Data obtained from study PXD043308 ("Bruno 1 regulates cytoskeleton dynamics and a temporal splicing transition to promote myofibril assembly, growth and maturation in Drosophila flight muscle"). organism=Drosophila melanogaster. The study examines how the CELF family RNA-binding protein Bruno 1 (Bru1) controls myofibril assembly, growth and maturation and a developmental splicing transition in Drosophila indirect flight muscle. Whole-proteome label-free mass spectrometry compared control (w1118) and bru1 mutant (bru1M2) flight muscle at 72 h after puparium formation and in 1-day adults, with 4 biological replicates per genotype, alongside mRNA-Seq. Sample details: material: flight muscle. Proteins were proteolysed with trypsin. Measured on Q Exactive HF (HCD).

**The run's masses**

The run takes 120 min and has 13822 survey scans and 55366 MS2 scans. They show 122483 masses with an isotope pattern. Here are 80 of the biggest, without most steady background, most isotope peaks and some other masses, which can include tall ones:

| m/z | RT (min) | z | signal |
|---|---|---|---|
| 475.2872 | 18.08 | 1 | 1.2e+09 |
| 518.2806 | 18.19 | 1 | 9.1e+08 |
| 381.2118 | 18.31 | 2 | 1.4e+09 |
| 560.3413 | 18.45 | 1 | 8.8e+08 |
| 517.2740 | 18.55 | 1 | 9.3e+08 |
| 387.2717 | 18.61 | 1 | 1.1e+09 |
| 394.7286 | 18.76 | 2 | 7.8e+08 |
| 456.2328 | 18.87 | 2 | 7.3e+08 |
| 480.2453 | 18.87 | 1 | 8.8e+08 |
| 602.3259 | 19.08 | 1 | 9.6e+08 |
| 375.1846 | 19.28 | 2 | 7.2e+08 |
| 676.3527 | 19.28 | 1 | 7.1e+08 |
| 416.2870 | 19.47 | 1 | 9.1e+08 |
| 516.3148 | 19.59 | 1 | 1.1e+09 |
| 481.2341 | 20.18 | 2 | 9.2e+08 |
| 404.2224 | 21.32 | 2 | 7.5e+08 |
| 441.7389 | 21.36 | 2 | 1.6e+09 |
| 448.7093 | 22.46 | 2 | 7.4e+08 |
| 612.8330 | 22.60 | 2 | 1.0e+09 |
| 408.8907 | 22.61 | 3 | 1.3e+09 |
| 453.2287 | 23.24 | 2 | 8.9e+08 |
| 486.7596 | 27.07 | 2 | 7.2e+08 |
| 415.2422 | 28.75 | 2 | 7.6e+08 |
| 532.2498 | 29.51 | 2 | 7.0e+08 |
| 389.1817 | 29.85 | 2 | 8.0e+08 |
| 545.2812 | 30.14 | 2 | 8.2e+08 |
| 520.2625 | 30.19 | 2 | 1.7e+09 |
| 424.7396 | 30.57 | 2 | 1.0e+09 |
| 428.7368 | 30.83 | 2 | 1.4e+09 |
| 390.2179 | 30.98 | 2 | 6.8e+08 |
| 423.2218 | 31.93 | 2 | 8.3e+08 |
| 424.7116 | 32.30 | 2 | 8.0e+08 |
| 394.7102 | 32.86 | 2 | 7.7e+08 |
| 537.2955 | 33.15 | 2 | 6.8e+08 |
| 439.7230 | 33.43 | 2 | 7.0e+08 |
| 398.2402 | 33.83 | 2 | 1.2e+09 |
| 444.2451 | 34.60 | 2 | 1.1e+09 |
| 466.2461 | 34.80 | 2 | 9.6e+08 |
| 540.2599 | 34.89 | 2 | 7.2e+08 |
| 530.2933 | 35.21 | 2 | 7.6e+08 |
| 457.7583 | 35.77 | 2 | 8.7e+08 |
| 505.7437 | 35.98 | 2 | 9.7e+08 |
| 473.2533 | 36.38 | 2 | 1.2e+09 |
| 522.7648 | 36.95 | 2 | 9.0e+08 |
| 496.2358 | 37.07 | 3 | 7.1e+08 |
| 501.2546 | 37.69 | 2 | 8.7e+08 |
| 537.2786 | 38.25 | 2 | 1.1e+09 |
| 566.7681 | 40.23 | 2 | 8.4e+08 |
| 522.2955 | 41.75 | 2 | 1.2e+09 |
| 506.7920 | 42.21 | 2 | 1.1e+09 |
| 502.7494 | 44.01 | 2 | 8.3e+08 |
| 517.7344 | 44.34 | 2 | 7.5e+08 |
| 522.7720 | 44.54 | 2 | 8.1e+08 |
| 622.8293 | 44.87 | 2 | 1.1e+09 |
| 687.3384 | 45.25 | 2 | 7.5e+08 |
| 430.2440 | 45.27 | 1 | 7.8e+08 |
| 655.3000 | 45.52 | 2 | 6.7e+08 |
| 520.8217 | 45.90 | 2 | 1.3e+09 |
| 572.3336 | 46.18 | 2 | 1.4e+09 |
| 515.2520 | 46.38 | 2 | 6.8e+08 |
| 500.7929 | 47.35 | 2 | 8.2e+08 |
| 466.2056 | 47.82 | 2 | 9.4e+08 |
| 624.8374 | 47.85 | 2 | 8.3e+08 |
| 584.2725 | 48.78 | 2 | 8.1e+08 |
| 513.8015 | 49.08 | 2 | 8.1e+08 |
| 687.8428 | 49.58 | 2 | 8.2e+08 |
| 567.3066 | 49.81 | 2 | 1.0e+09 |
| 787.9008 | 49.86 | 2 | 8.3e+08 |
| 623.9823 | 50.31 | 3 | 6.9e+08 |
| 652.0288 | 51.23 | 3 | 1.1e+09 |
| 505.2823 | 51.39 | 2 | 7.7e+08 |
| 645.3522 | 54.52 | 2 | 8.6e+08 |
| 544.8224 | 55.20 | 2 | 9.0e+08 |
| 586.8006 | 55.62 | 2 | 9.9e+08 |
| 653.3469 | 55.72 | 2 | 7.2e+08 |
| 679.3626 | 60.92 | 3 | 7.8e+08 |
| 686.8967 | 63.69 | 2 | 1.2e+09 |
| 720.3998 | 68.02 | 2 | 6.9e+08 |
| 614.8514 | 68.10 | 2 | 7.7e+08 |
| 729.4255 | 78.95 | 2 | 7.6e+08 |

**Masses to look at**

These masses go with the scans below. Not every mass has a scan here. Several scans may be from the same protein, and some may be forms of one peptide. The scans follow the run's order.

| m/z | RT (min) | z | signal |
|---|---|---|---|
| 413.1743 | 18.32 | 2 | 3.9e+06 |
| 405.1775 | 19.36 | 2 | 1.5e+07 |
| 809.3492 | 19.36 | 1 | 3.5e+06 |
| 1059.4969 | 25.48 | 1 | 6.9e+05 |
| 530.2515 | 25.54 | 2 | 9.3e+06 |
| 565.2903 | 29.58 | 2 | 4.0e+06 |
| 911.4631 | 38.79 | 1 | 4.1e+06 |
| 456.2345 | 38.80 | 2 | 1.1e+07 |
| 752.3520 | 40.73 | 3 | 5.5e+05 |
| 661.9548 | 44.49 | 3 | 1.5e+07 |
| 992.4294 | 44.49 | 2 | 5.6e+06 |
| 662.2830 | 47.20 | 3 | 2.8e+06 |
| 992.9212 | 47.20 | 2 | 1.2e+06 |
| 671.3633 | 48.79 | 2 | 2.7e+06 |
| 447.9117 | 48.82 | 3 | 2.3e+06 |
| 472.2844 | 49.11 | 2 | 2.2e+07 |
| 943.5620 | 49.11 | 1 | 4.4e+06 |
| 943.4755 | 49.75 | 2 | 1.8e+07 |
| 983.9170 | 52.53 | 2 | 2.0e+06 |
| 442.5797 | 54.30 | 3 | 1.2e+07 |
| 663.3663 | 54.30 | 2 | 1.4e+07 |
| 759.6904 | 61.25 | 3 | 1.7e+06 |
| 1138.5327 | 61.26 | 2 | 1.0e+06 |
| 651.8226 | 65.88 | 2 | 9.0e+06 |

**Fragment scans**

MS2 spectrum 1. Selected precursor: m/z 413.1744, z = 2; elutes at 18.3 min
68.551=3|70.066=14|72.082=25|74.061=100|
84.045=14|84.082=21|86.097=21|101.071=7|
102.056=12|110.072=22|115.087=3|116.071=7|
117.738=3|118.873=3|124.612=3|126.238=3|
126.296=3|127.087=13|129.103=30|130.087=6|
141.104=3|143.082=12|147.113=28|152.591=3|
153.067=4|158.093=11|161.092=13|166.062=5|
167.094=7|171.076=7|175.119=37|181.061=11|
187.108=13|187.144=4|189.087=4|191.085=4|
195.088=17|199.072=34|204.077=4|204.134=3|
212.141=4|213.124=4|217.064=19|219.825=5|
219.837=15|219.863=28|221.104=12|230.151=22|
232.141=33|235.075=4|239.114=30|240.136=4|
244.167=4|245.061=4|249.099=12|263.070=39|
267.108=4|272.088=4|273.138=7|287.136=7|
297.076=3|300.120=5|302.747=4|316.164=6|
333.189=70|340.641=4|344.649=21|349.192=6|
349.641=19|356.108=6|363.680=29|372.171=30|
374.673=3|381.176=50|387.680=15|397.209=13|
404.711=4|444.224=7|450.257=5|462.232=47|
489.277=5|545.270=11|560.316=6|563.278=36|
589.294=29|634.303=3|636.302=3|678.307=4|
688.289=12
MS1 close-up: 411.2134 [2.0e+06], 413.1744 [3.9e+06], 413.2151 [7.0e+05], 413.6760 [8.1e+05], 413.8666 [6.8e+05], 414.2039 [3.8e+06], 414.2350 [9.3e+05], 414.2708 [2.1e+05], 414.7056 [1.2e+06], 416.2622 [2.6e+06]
Peak assignments:
  175.119 y1
  232.141 y2
  333.189 y3
  462.232 y4
  563.278 y5
  678.307 y6
  263.070 b2
  158.093 y1-NH3
  316.164 y3-NH3
  444.224 y4-H2O
  545.270 y5-H2O
  273.138 y5-H2O 2+
  199.072 b2-CH4SO
  245.061 b2-H2O
  300.120 b3-CH4SO
  235.075 a2
  381.176 p-CH4SO 2+
  74.061 imm T
  84.045 imm E-H2O
  102.056 imm E
Top candidate: M(ox)DTETGR 99%

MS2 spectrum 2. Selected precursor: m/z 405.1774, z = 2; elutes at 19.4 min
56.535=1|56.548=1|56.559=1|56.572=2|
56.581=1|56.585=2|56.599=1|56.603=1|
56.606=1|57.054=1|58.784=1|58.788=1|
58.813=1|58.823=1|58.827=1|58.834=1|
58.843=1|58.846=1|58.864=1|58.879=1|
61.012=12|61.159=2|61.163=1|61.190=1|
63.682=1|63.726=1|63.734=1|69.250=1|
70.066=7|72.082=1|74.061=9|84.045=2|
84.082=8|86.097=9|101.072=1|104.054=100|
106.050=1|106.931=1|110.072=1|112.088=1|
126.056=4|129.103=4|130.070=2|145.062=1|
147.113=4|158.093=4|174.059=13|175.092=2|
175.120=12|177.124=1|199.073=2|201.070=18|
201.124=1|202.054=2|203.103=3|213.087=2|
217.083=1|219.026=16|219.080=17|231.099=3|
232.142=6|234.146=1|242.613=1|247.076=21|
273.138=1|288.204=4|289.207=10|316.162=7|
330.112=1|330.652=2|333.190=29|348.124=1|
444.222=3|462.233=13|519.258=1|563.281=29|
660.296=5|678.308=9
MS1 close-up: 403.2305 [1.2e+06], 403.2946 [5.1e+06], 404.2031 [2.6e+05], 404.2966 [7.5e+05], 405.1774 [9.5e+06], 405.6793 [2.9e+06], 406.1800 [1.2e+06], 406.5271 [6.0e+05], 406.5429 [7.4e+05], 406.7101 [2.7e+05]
Against scan 1, this peptide measures about 15.99 Da lighter. The peaks in common include scan 1's y1, y2, y3, y4, y5 and y6. Shifted by that mass: that scan's b2 to 247.076.
Peak assignments:
  175.120 y1
  232.142 y2
  333.190 y3
  462.233 y4
  563.281 y5
  678.308 y6
  247.076 b2
  348.124 b3
  158.093 y1-NH3
  316.162 y3-NH3
  444.222 y4-H2O
  273.138 y5-H2O 2+
  660.296 y6-H2O
  330.652 y6-H2O 2+
  330.112 b3-H2O
  219.080 a2
  199.073 internal-DT-H2O
  203.103 internal-TE-CO
  213.087 internal-TE-H2O
  217.083 internal-DT
  231.099 internal-TE
  74.061 imm T
  84.045 imm E-H2O
  104.054 imm M
  112.088 imm R-NH3
Top candidate: MDTETGR 99%

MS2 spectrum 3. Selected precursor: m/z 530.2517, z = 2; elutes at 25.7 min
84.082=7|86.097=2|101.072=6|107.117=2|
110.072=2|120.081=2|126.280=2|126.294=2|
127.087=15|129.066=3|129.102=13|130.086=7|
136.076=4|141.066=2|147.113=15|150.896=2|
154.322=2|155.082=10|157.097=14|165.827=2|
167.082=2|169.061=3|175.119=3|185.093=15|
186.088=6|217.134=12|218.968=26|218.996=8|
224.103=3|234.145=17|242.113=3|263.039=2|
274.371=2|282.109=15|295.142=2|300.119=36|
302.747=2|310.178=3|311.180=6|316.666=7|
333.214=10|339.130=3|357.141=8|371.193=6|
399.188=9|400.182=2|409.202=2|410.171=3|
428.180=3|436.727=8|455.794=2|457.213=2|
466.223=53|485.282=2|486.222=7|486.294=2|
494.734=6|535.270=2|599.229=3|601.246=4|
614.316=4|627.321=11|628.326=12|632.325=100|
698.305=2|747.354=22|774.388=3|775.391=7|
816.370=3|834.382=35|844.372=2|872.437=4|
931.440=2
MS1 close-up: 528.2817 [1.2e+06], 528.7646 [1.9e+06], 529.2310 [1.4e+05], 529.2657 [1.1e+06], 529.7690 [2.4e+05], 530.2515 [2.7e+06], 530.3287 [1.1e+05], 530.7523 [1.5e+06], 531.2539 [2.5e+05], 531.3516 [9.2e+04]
Peak assignments:
  147.113 y1
  234.145 y2
  333.214 y3
  535.270 y5
  632.325 y6
  316.666 y6 2+
  747.354 y7
  834.382 y8
  931.440 y9
  466.223 y9 2+
  494.734 y10 2+
  129.066 b2
  428.180 b5
  129.102 y1-H2O
  130.086 y1-NH3
  614.316 y6-H2O
  816.370 y8-H2O
  457.213 y9-H2O 2+
  486.222 y10-NH3 2+
  295.142 b4-H2O
  410.171 b5-H2O
  101.072 a2
  400.182 a5
  127.087 internal-GP-CO
  155.082 internal-GP
  157.097 internal-PS-CO
  167.082 internal-PS-H2O
  185.093 internal-PS
  224.103 internal-GPS-H2O
  242.113 internal-GPS
  282.109 internal-PSD-H2O
  300.119 internal-PSD
  357.141 internal-GPSD
  399.188 internal-PSDV
  599.229 internal-PSDPSD
  84.082 imm K-NH3
Top candidate: AGPSDPSDVSK 99%

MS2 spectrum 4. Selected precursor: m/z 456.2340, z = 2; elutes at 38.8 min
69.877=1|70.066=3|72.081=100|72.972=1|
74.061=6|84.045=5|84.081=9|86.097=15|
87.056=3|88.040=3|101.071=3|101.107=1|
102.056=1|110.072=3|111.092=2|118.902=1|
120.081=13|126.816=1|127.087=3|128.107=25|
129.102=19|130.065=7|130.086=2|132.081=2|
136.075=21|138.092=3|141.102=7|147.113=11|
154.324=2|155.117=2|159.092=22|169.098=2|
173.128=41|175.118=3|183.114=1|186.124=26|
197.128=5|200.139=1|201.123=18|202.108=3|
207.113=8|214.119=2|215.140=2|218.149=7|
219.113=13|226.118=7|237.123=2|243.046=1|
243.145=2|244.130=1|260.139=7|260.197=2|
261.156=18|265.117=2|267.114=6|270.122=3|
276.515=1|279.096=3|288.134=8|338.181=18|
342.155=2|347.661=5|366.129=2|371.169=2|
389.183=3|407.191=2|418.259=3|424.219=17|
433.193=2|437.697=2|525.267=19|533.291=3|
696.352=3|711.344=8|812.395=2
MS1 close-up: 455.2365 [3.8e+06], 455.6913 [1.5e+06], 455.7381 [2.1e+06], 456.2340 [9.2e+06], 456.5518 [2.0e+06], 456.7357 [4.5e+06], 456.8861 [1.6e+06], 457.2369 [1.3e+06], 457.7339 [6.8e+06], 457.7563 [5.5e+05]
Peak assignments:
  147.113 y1
  261.156 y2
  424.219 y3
  525.267 y4
  711.344 y5
  812.395 y6
  201.123 b2
  129.102 y1-H2O
  130.086 y1-NH3
  243.145 y2-H2O
  244.130 y2-NH3
  407.191 y3-NH3
  347.661 y5-NH3 2+
  183.114 b2-H2O
  173.128 a2
  237.123 internal-TY-CO
  260.139 internal-TW-CO
  265.117 internal-TY
  270.122 internal-TW-H2O
  288.134 internal-TW
  371.169 internal-TWT-H2O
  389.183 internal-TWT
  72.081 imm V
  74.061 imm T
  84.081 imm K-NH3
  87.056 imm N
  101.107 imm K
  136.075 imm Y
  159.092 imm W
Top candidate: VTWTYNK 99%

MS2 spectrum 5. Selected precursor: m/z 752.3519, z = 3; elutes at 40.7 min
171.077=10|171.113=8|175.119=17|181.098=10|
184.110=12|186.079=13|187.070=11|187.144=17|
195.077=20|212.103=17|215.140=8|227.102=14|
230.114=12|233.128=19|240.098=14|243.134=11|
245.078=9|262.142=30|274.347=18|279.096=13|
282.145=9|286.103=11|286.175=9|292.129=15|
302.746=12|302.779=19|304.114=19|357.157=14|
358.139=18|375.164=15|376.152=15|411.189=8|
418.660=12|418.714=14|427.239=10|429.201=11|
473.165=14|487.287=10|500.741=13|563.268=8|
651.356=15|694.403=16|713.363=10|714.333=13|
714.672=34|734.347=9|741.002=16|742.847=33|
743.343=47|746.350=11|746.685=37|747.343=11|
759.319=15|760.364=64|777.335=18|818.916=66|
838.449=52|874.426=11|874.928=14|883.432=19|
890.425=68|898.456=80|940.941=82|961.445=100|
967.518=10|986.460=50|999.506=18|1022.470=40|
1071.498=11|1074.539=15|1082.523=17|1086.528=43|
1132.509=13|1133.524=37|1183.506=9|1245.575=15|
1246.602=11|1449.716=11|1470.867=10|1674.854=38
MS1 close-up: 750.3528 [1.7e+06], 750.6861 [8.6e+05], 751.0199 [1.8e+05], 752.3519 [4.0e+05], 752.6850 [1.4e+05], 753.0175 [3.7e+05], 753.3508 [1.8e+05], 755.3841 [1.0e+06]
Peak assignments:
  262.142 y2
  760.364 y6
  986.460 y8
  818.916 y14 2+
  883.432 y15 2+
  940.941 y16 2+
  1022.470 y17 2+
  714.333 y18 3+
  212.103 b2
  375.164 b3
  743.343 y6-NH3
  874.426 y15-H2O 2+
  874.928 y15-NH3 2+
  195.077 b2-NH3
  357.157 b3-H2O
  358.139 b3-NH3
  473.165 b4-NH3
  184.110 a2
  746.350 p-H2O 3+
  746.685 p-NH3 3+
  376.152 internal-PYD
  651.356 internal-PDRPGK
Top candidate: NPYDEPDRPGKPEPTNWDK 90%

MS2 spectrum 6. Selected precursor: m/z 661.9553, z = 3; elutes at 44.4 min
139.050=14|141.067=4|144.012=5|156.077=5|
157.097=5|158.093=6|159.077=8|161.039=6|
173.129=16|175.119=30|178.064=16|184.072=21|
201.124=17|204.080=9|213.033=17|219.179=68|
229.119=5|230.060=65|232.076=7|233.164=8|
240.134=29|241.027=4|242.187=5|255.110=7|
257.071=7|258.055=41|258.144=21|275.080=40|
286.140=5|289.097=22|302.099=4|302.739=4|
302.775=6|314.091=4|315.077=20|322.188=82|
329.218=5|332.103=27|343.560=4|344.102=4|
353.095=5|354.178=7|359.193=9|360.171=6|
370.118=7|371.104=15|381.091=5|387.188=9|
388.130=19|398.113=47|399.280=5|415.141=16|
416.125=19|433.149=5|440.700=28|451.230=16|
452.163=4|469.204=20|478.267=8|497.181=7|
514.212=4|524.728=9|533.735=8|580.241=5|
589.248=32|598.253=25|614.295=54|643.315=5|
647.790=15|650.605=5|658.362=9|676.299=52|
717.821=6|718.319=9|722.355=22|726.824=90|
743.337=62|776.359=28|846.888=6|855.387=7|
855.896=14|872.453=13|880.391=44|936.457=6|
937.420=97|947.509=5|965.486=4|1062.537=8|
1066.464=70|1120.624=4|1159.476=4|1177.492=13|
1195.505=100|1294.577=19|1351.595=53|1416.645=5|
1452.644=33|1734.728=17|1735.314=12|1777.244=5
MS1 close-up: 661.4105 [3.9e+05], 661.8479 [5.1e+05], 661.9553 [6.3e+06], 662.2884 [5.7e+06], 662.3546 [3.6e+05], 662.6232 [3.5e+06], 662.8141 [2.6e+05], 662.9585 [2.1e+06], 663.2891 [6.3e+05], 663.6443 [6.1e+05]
Peak assignments:
  175.119 y1
  322.188 y2
  451.230 y3
  614.295 y4
  743.337 y5
  880.391 y6
  440.700 y6 2+
  937.420 y7
  1066.464 y8
  533.735 y8 2+
  1195.505 y9
  598.253 y9 2+
  1294.577 y10
  647.790 y10 2+
  1351.595 y11
  676.299 y11 2+
  1452.644 y12
  726.824 y12 2+
  776.359 y13 2+
  855.387 y15 2+
  275.080 b2
  332.103 b3
  433.149 b4
  158.093 y1-NH3
  524.728 y8-H2O 2+
  1177.492 y9-H2O
  589.248 y9-H2O 2+
  717.821 y12-H2O 2+
  718.319 y12-NH3 2+
  846.888 y15-NH3 2+
  257.071 b2-H2O
  258.055 b2-NH3
  314.091 b3-H2O
  315.077 b3-NH3
  415.141 b4-H2O
  416.125 b4-NH3
  514.212 b5-H2O
  141.067 internal-GT-H2O
  157.097 internal-GV
  159.077 internal-GT
  173.129 internal-TV-CO
  201.124 internal-TV
  229.119 internal-VE
  240.134 internal-GTV-H2O
  258.144 internal-GTV
  286.140 internal-GVE
  359.193 internal-GTVT
  387.188 internal-TGVE
Top candidate: C(cam)NGTVTGVEEGHEYEFR 99%

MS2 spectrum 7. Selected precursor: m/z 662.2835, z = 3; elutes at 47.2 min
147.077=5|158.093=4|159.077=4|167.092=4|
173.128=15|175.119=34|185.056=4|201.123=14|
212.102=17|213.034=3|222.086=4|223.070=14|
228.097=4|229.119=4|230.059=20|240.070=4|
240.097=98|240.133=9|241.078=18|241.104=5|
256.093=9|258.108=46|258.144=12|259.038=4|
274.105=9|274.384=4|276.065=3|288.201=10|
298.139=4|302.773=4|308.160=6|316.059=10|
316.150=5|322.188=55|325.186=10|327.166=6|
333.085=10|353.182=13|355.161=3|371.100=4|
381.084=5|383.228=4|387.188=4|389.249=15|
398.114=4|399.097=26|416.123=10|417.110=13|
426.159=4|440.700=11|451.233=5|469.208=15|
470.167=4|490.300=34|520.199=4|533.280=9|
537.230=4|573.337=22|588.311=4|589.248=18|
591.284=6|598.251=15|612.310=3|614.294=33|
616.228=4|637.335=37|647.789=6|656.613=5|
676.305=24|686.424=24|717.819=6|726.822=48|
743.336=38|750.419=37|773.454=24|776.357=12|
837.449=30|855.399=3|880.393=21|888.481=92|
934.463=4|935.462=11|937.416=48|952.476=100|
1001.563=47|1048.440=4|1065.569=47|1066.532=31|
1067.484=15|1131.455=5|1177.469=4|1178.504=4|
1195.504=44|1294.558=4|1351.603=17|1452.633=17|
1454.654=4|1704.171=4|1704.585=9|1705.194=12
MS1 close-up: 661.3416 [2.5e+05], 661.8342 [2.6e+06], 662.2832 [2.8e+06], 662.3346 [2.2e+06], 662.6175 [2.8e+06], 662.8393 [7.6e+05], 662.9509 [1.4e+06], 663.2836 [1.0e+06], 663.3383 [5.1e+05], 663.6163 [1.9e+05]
Compared with scan 6, the neutral mass is about 0.98 Da heavier. Recurring here: scan 6's y10, y10 2+, y11, y11 2+, y12, y12 2+, y13 2+ and y15 2+. Moved by the same mass: that scan's b2 to 276.065, b3 to 333.085.
Peak assignments:
  175.119 y1
  322.188 y2
  451.233 y3
  614.294 y4
  743.336 y5
  880.393 y6
  440.700 y6 2+
  937.416 y7
  469.208 y7 2+
  1195.504 y9
  598.251 y9 2+
  1294.558 y10
  647.789 y10 2+
  1351.603 y11
  676.305 y11 2+
  1452.633 y12
  726.822 y12 2+
  776.357 y13 2+
  855.399 y15 2+
  276.065 b2
  333.085 b3
  1048.440 b10
  158.093 y1-NH3
  589.248 y9-H2O 2+
  717.819 y12-H2O 2+
  259.038 b2-NH3
  316.059 b3-NH3
  416.123 b4-H2O
  417.110 b4-NH3
  656.613 p-NH3 3+
  240.133 internal-GTV-H2O
  256.093 internal-N(deam)GT-H2O
  258.144 internal-GTV
  274.105 internal-N(deam)GT
  387.188 internal-TGVE
Top candidate: C(cam)N(deam)GTVTGVEEGHEYEFR 99%

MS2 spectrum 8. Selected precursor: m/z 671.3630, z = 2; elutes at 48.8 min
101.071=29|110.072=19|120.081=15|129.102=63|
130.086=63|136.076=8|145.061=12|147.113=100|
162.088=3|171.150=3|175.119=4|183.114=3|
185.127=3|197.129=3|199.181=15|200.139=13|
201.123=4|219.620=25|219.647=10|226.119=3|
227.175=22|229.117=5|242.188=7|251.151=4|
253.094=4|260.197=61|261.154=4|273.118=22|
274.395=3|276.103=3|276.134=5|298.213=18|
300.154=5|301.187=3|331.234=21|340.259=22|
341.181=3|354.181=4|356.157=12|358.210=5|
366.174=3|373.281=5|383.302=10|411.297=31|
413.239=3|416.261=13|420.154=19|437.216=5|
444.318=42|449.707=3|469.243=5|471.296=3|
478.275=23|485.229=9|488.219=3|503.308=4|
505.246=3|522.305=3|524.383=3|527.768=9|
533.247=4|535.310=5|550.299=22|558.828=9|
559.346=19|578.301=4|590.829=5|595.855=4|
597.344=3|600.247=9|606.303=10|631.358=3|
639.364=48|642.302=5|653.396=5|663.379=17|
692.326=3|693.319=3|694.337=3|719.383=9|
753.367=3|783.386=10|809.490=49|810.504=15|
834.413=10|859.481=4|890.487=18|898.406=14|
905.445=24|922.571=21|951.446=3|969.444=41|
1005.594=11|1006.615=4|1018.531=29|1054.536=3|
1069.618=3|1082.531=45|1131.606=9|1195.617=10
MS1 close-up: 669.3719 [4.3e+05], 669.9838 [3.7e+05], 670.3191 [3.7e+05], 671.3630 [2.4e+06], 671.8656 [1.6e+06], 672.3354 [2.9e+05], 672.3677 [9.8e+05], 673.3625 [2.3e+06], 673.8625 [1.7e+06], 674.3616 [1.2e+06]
Peak assignments:
  147.113 y1
  260.197 y2
  373.281 y3
  444.318 y4
  559.346 y5
  809.490 y7
  922.571 y8
  1069.618 y9
  535.310 y9 2+
  145.061 b2
  273.118 b3
  420.154 b4
  783.386 b7
  898.406 b8
  449.707 b8 2+
  969.444 b9
  485.229 b9 2+
  1082.531 b10
  1195.617 b11
  129.102 y1-H2O
  130.086 y1-NH3
  242.188 y2-H2O
  503.308 y9-CH4SO 2+
  590.829 y10-NH3 2+
  356.157 b4-CH4SO
  469.243 b5-CH4SO
  606.303 b6-CH4SO
  719.383 b7-CH4SO
  834.413 b8-CH4SO
  905.445 b9-CH4SO
  951.446 b9-H2O
  1018.531 b10-CH4SO
  1054.536 a10
  639.364 p-CH4SO 2+
  185.127 internal-AL
  199.181 internal-LI-CO
  201.123 internal-ID-CO
  227.175 internal-LI
  229.117 internal-ID
  251.151 internal-LH
  276.103 internal-QM(ox)
  298.213 internal-ALI
  300.154 internal-IDA
  413.239 internal-IDAL
  437.216 internal-HIDA
  101.071 imm Q
  110.072 imm H
Top candidate: SGQM(ox)LHIDALIK 99%

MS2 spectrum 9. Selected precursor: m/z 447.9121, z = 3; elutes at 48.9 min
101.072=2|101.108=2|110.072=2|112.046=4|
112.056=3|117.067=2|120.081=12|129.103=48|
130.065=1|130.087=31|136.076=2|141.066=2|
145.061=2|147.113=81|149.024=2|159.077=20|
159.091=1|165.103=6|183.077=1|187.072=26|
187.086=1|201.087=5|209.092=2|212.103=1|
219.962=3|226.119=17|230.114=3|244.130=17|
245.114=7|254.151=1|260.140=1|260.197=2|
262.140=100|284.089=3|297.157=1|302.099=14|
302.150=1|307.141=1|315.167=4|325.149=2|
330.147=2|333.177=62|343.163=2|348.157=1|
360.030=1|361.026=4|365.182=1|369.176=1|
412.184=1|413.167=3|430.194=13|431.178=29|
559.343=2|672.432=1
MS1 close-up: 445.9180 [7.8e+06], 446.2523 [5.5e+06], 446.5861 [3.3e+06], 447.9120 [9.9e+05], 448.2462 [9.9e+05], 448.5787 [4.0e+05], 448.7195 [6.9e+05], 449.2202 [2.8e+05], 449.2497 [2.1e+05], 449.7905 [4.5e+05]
The same neutral mass as scan 8, in a different charge state and at about the same time. Recurring here: scan 8's b2, y1, y2 and y5.
Peak assignments:
  147.113 y1
  260.197 y2
  559.343 y5
  672.432 y6
  145.061 b2
  129.103 y1-H2O
  130.087 y1-NH3
  117.067 a2
  101.072 imm Q
  101.108 imm K
  110.072 imm H
Top candidate: SGQM(ox)LHIDALIK 90%

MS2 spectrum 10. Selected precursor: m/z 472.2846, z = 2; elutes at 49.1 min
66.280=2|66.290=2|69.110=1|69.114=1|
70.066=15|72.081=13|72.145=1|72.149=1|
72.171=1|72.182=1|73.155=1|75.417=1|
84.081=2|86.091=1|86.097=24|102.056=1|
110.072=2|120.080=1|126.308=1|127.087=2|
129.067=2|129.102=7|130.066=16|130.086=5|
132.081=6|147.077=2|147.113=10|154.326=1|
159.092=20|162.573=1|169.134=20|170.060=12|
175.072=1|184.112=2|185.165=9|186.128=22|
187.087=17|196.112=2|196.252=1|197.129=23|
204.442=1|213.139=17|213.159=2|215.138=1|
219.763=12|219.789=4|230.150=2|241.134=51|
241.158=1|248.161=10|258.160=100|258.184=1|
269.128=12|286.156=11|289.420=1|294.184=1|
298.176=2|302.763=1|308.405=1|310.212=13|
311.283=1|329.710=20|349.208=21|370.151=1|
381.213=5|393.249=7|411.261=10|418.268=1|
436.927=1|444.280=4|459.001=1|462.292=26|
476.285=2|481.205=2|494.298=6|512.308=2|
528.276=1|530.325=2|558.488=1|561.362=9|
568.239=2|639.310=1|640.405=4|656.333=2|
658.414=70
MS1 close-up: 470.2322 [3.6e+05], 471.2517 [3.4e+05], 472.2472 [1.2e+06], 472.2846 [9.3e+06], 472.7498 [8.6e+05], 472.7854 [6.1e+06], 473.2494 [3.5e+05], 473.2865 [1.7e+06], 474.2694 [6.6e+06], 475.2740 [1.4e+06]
Peak assignments:
  147.113 y1
  248.161 y2
  349.208 y3
  462.292 y4
  561.362 y5
  658.414 y6
  329.710 y6 2+
  286.156 b2
  129.102 y1-H2O
  130.086 y1-NH3
  230.150 y2-H2O
  444.280 y4-H2O
  640.405 y6-H2O
  258.160 a2
  169.134 internal-VP-CO
  185.165 internal-VL-CO
  197.129 internal-VP
  213.159 internal-VL
  215.138 internal-LT
  310.212 internal-PVL
  411.261 internal-PVLT
  512.308 internal-PVLTT
  70.066 imm P
  72.081 imm V
  84.081 imm K-NH3
  86.097 imm L/I
  159.092 imm W
Top candidate: WVPVLTTK 99%

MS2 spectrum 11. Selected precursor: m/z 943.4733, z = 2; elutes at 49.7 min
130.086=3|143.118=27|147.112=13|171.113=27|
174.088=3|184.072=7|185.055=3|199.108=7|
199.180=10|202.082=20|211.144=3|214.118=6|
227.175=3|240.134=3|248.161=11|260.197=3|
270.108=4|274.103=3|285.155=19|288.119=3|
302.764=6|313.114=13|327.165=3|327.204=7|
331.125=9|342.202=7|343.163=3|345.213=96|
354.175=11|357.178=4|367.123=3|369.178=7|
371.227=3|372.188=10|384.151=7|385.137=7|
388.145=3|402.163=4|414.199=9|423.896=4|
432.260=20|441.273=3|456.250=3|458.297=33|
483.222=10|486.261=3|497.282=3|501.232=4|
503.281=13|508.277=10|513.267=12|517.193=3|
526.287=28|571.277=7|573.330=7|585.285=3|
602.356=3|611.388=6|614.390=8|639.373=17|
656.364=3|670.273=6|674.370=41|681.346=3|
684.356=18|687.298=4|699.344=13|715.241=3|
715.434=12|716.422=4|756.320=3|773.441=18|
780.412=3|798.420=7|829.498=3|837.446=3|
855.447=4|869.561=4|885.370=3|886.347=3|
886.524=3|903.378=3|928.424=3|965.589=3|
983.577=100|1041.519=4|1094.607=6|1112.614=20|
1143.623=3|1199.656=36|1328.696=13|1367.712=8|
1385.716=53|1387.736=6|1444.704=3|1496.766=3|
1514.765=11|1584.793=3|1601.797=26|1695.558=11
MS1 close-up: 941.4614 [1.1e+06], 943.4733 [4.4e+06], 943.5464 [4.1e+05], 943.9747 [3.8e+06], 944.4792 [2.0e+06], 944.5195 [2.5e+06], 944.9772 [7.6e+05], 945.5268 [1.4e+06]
Peak assignments:
  147.112 y1
  248.161 y2
  345.213 y3
  458.297 y4
  573.330 y5
  674.370 y6
  773.441 y7
  886.524 y8
  983.577 y9
  1112.614 y10
  1199.656 y11
  1328.696 y12
  1385.716 y13
  1514.765 y14
  1601.797 y15
  171.113 b2
  285.155 b3
  372.188 b4
  501.232 b5
  687.298 b7
  903.378 b9
  130.086 y1-NH3
  327.204 y3-H2O
  441.273 y4-NH3
  656.364 y6-H2O
  1094.607 y10-H2O
  1367.712 y13-H2O
  684.356 y13-H2O 2+
  1496.766 y14-H2O
  354.175 b4-H2O
  483.222 b5-H2O
  670.273 b7-NH3
  756.320 b8-H2O
  885.370 b9-H2O
  886.347 b9-NH3
  143.118 a2
  174.088 internal-NS-CO
  184.072 internal-NS-H2O
  199.108 internal-PT
  202.082 internal-NS
  211.144 internal-PL
  214.118 internal-VN
  274.103 internal-SEG
  313.114 internal-NSE-H2O
  331.125 internal-NSE
  388.145 internal-NSEG
  526.287 internal-PLVTD
  639.373 internal-PLVTDI
Top candidate: AVNSEGESEPLVTDIPTK 99%

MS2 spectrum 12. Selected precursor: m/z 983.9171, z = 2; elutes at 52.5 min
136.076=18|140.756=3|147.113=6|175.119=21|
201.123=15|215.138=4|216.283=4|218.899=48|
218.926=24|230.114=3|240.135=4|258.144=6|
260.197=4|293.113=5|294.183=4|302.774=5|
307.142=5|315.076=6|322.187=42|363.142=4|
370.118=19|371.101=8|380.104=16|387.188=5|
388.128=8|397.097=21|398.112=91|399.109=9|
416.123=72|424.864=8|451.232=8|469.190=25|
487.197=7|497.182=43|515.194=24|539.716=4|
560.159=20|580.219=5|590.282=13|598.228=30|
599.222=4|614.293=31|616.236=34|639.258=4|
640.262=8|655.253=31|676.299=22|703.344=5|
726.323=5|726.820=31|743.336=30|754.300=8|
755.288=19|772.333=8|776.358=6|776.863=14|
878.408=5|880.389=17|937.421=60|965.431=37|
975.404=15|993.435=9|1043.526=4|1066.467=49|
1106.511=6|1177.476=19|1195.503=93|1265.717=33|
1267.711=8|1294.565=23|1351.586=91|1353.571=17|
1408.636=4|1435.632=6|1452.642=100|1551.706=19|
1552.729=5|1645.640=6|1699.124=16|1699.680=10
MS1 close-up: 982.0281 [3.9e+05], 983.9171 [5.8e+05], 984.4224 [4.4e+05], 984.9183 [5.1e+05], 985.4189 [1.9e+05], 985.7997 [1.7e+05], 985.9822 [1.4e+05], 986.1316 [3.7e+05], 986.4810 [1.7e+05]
Compared with scan 6, the neutral mass is about 17.02 Da lighter. Recurring here: that scan's y8, y9, y10, y11, y11 2+, y12, y12 2+ and y13 2+. Moved by the same mass: that scan's b3 to 315.076, b4 to 416.123.
Peak assignments:
  175.119 y1
  322.187 y2
  451.232 y3
  614.293 y4
  743.336 y5
  880.389 y6
  937.421 y7
  1066.467 y8
  1195.503 y9
  1294.565 y10
  1351.586 y11
  676.299 y11 2+
  1452.642 y12
  726.820 y12 2+
  1551.706 y13
  776.358 y13 2+
  315.076 b3
  416.123 b4
  515.194 b5
  616.236 b6
  772.333 b8
  1645.640 b15
  1177.476 y9-H2O
  1435.632 y12-NH3
  398.112 b4-H2O
  497.182 b5-H2O
  598.228 b6-H2O
  599.222 b6-NH3
  655.253 b7-H2O
  388.128 a4
  487.197 a5
  975.404 p-NH3 2+
  201.123 internal-TV
  240.135 internal-GTV-H2O
  258.144 internal-GTV
  293.113 internal-EY
  387.188 internal-TGVE
  136.076 imm Y
Top candidate: C(cam)N(-nh3)GTVTGVEEGHEYEFR 70%

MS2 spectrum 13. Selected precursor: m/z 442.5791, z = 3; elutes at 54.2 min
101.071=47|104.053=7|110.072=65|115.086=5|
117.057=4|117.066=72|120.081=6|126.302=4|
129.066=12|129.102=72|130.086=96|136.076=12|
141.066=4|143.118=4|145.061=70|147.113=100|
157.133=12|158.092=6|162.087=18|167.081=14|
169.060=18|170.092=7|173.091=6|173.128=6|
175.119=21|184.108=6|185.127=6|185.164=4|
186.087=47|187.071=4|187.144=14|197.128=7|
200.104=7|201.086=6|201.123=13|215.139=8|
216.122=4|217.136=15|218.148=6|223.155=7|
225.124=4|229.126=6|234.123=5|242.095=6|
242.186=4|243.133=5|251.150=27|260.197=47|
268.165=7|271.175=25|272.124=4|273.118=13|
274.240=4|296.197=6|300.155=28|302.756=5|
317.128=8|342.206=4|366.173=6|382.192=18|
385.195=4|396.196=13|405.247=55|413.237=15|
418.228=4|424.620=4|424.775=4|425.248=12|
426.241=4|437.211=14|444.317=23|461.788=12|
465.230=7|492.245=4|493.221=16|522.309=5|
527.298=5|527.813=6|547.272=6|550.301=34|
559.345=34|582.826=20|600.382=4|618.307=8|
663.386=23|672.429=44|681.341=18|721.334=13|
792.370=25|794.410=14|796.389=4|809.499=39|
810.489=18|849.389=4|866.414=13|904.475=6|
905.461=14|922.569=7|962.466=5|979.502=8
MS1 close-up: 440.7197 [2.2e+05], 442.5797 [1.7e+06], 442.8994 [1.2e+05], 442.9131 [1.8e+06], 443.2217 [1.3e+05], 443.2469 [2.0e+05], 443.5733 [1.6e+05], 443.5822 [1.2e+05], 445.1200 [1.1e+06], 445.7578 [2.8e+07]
Compared with scan 8, this peptide measures about 16.00 Da lighter. The peaks in common include that scan's b2, b3, y1, y2, y4, y5 and y8.
Peak assignments:
  147.113 y1
  260.197 y2
  187.144 y3 2+
  444.317 y4
  559.345 y5
  672.429 y6
  405.247 y7 2+
  922.569 y8
  461.788 y8 2+
  145.061 b2
  273.118 b3
  129.102 y1-H2O
  130.086 y1-NH3
  242.186 y2-H2O
  582.826 y10-NH3 2+
  117.066 a2
  157.133 internal-AL-CO
  158.092 internal-GQ-CO
  185.127 internal-AL
  186.087 internal-GQ
  187.071 internal-DA
  223.155 internal-LH-CO
  251.150 internal-LH
  300.155 internal-IDA
  317.128 internal-GQM
  382.192 internal-MLH
  413.237 internal-IDAL
  437.211 internal-HIDA
  101.071 imm Q
  104.053 imm M
  110.072 imm H
Top candidate: SGQMLHIDALIK 99%

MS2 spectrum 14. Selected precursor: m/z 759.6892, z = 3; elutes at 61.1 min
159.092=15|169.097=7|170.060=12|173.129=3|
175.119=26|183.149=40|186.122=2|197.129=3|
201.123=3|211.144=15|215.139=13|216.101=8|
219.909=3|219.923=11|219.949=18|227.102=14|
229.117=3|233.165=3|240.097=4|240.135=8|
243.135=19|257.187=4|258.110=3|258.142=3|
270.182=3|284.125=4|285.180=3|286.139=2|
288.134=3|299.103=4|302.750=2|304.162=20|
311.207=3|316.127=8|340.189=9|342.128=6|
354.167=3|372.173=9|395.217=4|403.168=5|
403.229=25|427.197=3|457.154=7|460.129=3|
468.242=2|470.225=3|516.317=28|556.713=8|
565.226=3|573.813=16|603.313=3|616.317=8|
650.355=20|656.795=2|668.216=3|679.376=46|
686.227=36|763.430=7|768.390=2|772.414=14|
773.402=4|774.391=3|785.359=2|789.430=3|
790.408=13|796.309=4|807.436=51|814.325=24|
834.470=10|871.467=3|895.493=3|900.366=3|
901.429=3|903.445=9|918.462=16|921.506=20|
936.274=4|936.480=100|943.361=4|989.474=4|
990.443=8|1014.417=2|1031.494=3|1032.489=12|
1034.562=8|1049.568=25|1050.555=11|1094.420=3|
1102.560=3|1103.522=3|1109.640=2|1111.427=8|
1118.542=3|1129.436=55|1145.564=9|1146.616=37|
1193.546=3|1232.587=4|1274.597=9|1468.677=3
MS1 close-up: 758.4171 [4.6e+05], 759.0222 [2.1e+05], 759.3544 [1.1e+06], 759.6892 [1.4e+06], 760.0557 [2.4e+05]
Peak assignments:
  175.119 y1
  304.162 y2
  403.229 y3
  516.317 y4
  679.376 y5
  340.189 y5 2+
  807.436 y6
  936.480 y7
  1049.568 y8
  1146.616 y9
  573.813 y9 2+
  316.127 b2
  785.359 b6
  900.366 b7
  1014.417 b9
  1129.436 b10
  565.226 b10 2+
  789.430 y6-H2O
  790.408 y6-NH3
  395.217 y6-H2O 2+
  918.462 y7-H2O
  427.197 b3-NH3
  1111.427 b10-H2O
  556.713 b10-NH3 2+
  288.134 a2
  183.149 internal-PI-CO
  201.123 internal-VE-CO
  211.144 internal-PI
  215.139 internal-IE-CO
  227.102 internal-PE
  229.117 internal-VE
  240.097 internal-EQ-H2O
  243.135 internal-IE
  258.110 internal-EQ
  342.128 internal-PED
  457.154 internal-PEDD
  470.225 internal-KPED
  159.092 imm W
Top candidate: WEKPEDDGGDPIEQYLVER isolated at M+2 99%

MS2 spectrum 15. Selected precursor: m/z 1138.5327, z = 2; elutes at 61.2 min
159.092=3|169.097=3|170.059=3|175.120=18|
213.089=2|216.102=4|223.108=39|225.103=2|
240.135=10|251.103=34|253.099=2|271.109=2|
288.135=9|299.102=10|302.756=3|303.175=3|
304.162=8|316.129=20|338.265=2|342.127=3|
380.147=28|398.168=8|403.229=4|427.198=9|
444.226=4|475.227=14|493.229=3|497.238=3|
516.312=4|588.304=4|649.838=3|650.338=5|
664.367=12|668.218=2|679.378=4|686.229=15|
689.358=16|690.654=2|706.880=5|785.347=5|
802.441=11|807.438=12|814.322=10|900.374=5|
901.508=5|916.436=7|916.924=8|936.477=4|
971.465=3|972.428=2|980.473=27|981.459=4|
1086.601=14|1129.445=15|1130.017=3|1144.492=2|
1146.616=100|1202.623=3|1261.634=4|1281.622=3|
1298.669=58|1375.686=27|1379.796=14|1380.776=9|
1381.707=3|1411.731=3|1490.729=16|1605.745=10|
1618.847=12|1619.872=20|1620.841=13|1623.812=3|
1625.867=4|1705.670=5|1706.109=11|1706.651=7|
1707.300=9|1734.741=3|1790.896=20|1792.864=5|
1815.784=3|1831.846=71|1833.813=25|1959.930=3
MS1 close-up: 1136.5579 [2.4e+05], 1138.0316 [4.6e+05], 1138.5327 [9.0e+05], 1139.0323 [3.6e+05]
Peak assignments:
  175.120 y1
  304.162 y2
  403.229 y3
  516.312 y4
  679.378 y5
  807.438 y6
  936.477 y7
  1146.616 y9
  1261.634 y10
  1375.686 y12
  1490.729 y13
  1605.745 y14
  1831.846 y16
  1959.930 y17
  980.473 y17 2+
  316.129 b2
  444.226 b3
  785.347 b6
  900.374 b7
  1129.445 b10
  971.465 y17-H2O 2+
  427.198 b3-NH3
  288.135 a2
  213.089 internal-DP
  342.127 internal-PED
  159.092 imm W
Top candidate: WEKPEDDGGDPIEQYLVER isolated at M+1 99%

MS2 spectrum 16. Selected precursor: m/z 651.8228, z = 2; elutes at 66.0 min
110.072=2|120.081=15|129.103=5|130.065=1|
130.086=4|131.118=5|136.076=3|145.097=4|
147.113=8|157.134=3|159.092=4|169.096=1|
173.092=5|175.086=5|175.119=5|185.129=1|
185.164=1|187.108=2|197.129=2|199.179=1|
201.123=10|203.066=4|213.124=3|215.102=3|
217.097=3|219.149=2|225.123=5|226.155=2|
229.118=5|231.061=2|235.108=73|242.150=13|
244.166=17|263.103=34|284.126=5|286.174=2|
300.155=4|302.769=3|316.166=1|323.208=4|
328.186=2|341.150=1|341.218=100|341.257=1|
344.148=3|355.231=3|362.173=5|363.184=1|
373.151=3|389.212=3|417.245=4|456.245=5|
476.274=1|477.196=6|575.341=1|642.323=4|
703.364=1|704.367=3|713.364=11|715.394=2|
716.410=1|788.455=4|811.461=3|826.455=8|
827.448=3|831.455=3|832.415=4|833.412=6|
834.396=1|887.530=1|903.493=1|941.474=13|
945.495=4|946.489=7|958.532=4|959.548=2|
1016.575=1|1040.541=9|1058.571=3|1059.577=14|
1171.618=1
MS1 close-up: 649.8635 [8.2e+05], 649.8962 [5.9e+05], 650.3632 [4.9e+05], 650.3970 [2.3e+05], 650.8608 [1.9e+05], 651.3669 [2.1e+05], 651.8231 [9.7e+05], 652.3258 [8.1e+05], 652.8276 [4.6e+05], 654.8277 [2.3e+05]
Peak assignments:
  147.113 y1
  244.166 y2
  341.218 y3
  456.245 y4
  642.323 y5
  713.364 y6
  941.474 y8
  1040.541 y9
  263.103 b2
  362.173 b3
  477.196 b4
  129.103 y1-H2O
  130.086 y1-NH3
  226.155 y2-H2O
  323.208 y3-H2O
  235.108 a2
  157.134 internal-LA-CO
  185.129 internal-LA
  187.108 internal-VD-CO
  201.123 internal-DL-CO
  215.102 internal-VD
  229.118 internal-DL
  300.155 internal-DLA
  328.186 internal-VDL
  373.151 internal-AWD
  120.081 imm F
  159.092 imm W
Top candidate: DFVDLAWDPPK 99%

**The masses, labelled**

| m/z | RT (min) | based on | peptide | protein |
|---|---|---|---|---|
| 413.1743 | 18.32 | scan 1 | M(ox)DTETGR | Bent, isoform I (L0MN91) |
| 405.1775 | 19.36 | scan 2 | MDTETGR | Bent, isoform I (L0MN91) |
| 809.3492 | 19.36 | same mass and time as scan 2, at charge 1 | MDTETGR | Bent, isoform I (L0MN91) |
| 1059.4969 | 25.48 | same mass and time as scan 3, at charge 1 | AGPSDPSDVSK | Bent, isoform I (L0MN91) |
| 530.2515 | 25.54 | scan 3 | AGPSDPSDVSK | Bent, isoform I (L0MN91) |
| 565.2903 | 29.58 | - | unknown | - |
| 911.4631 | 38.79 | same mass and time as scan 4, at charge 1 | VTWTYNK | Bent, isoform I (L0MN91) |
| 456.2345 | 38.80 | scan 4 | VTWTYNK | Bent, isoform I (L0MN91) |
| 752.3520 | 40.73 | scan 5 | NPYDEPDRPGKPEPTNWDK | Bent, isoform I (L0MN91) |
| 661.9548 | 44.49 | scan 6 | C(cam)NGTVTGVEEGHEYEFR | Bent, isoform I (L0MN91) |
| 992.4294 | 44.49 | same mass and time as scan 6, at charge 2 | C(cam)NGTVTGVEEGHEYEFR | Bent, isoform I (L0MN91) |
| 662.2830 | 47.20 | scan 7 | C(cam)N(deam)GTVTGVEEGHEYEFR | Bent, isoform I (L0MN91) |
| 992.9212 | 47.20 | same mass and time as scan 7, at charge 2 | C(cam)N(deam)GTVTGVEEGHEYEFR | Bent, isoform I (L0MN91) |
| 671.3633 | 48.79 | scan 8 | SGQM(ox)LHIDALIK | Bent, isoform I (L0MN91) |
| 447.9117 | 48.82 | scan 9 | SGQM(ox)LHIDALIK | Bent, isoform I (L0MN91) |
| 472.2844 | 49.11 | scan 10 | WVPVLTTK | Bent, isoform I (L0MN91) |
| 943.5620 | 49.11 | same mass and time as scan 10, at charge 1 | WVPVLTTK | Bent, isoform I (L0MN91) |
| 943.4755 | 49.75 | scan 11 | AVNSEGESEPLVTDIPTK | Bent, isoform I (L0MN91) |
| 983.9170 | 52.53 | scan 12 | C(cam)N(-nh3)GTVTGVEEGHEYEFR (uncertain) | Bent, isoform I (L0MN91), if the peptide is right |
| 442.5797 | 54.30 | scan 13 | SGQMLHIDALIK | Bent, isoform I (L0MN91) |
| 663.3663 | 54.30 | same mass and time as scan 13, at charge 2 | SGQMLHIDALIK | Bent, isoform I (L0MN91) |
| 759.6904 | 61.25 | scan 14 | WEKPEDDGGDPIEQYLVER isolated at M+2 | Bent, isoform I (L0MN91) |
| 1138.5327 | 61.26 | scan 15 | WEKPEDDGGDPIEQYLVER isolated at M+1 | Bent, isoform I (L0MN91) |
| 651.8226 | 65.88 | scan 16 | DFVDLAWDPPK | Bent, isoform I (L0MN91) |

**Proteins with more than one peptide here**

- Scans 1, 2, 3, 4, 5, 6, 7, 8, 9, 10, 11, 13, 14, 15 and 16: 10 peptides of Bent, isoform I (bt, L0MN91). These scans cover residues 3622-3651, 3684-3700, 3707-3717, 3742-3753, 3760-3766, 3843-3876 and 3897-3914 of its 8866 residues. Scan 12 may belong here too.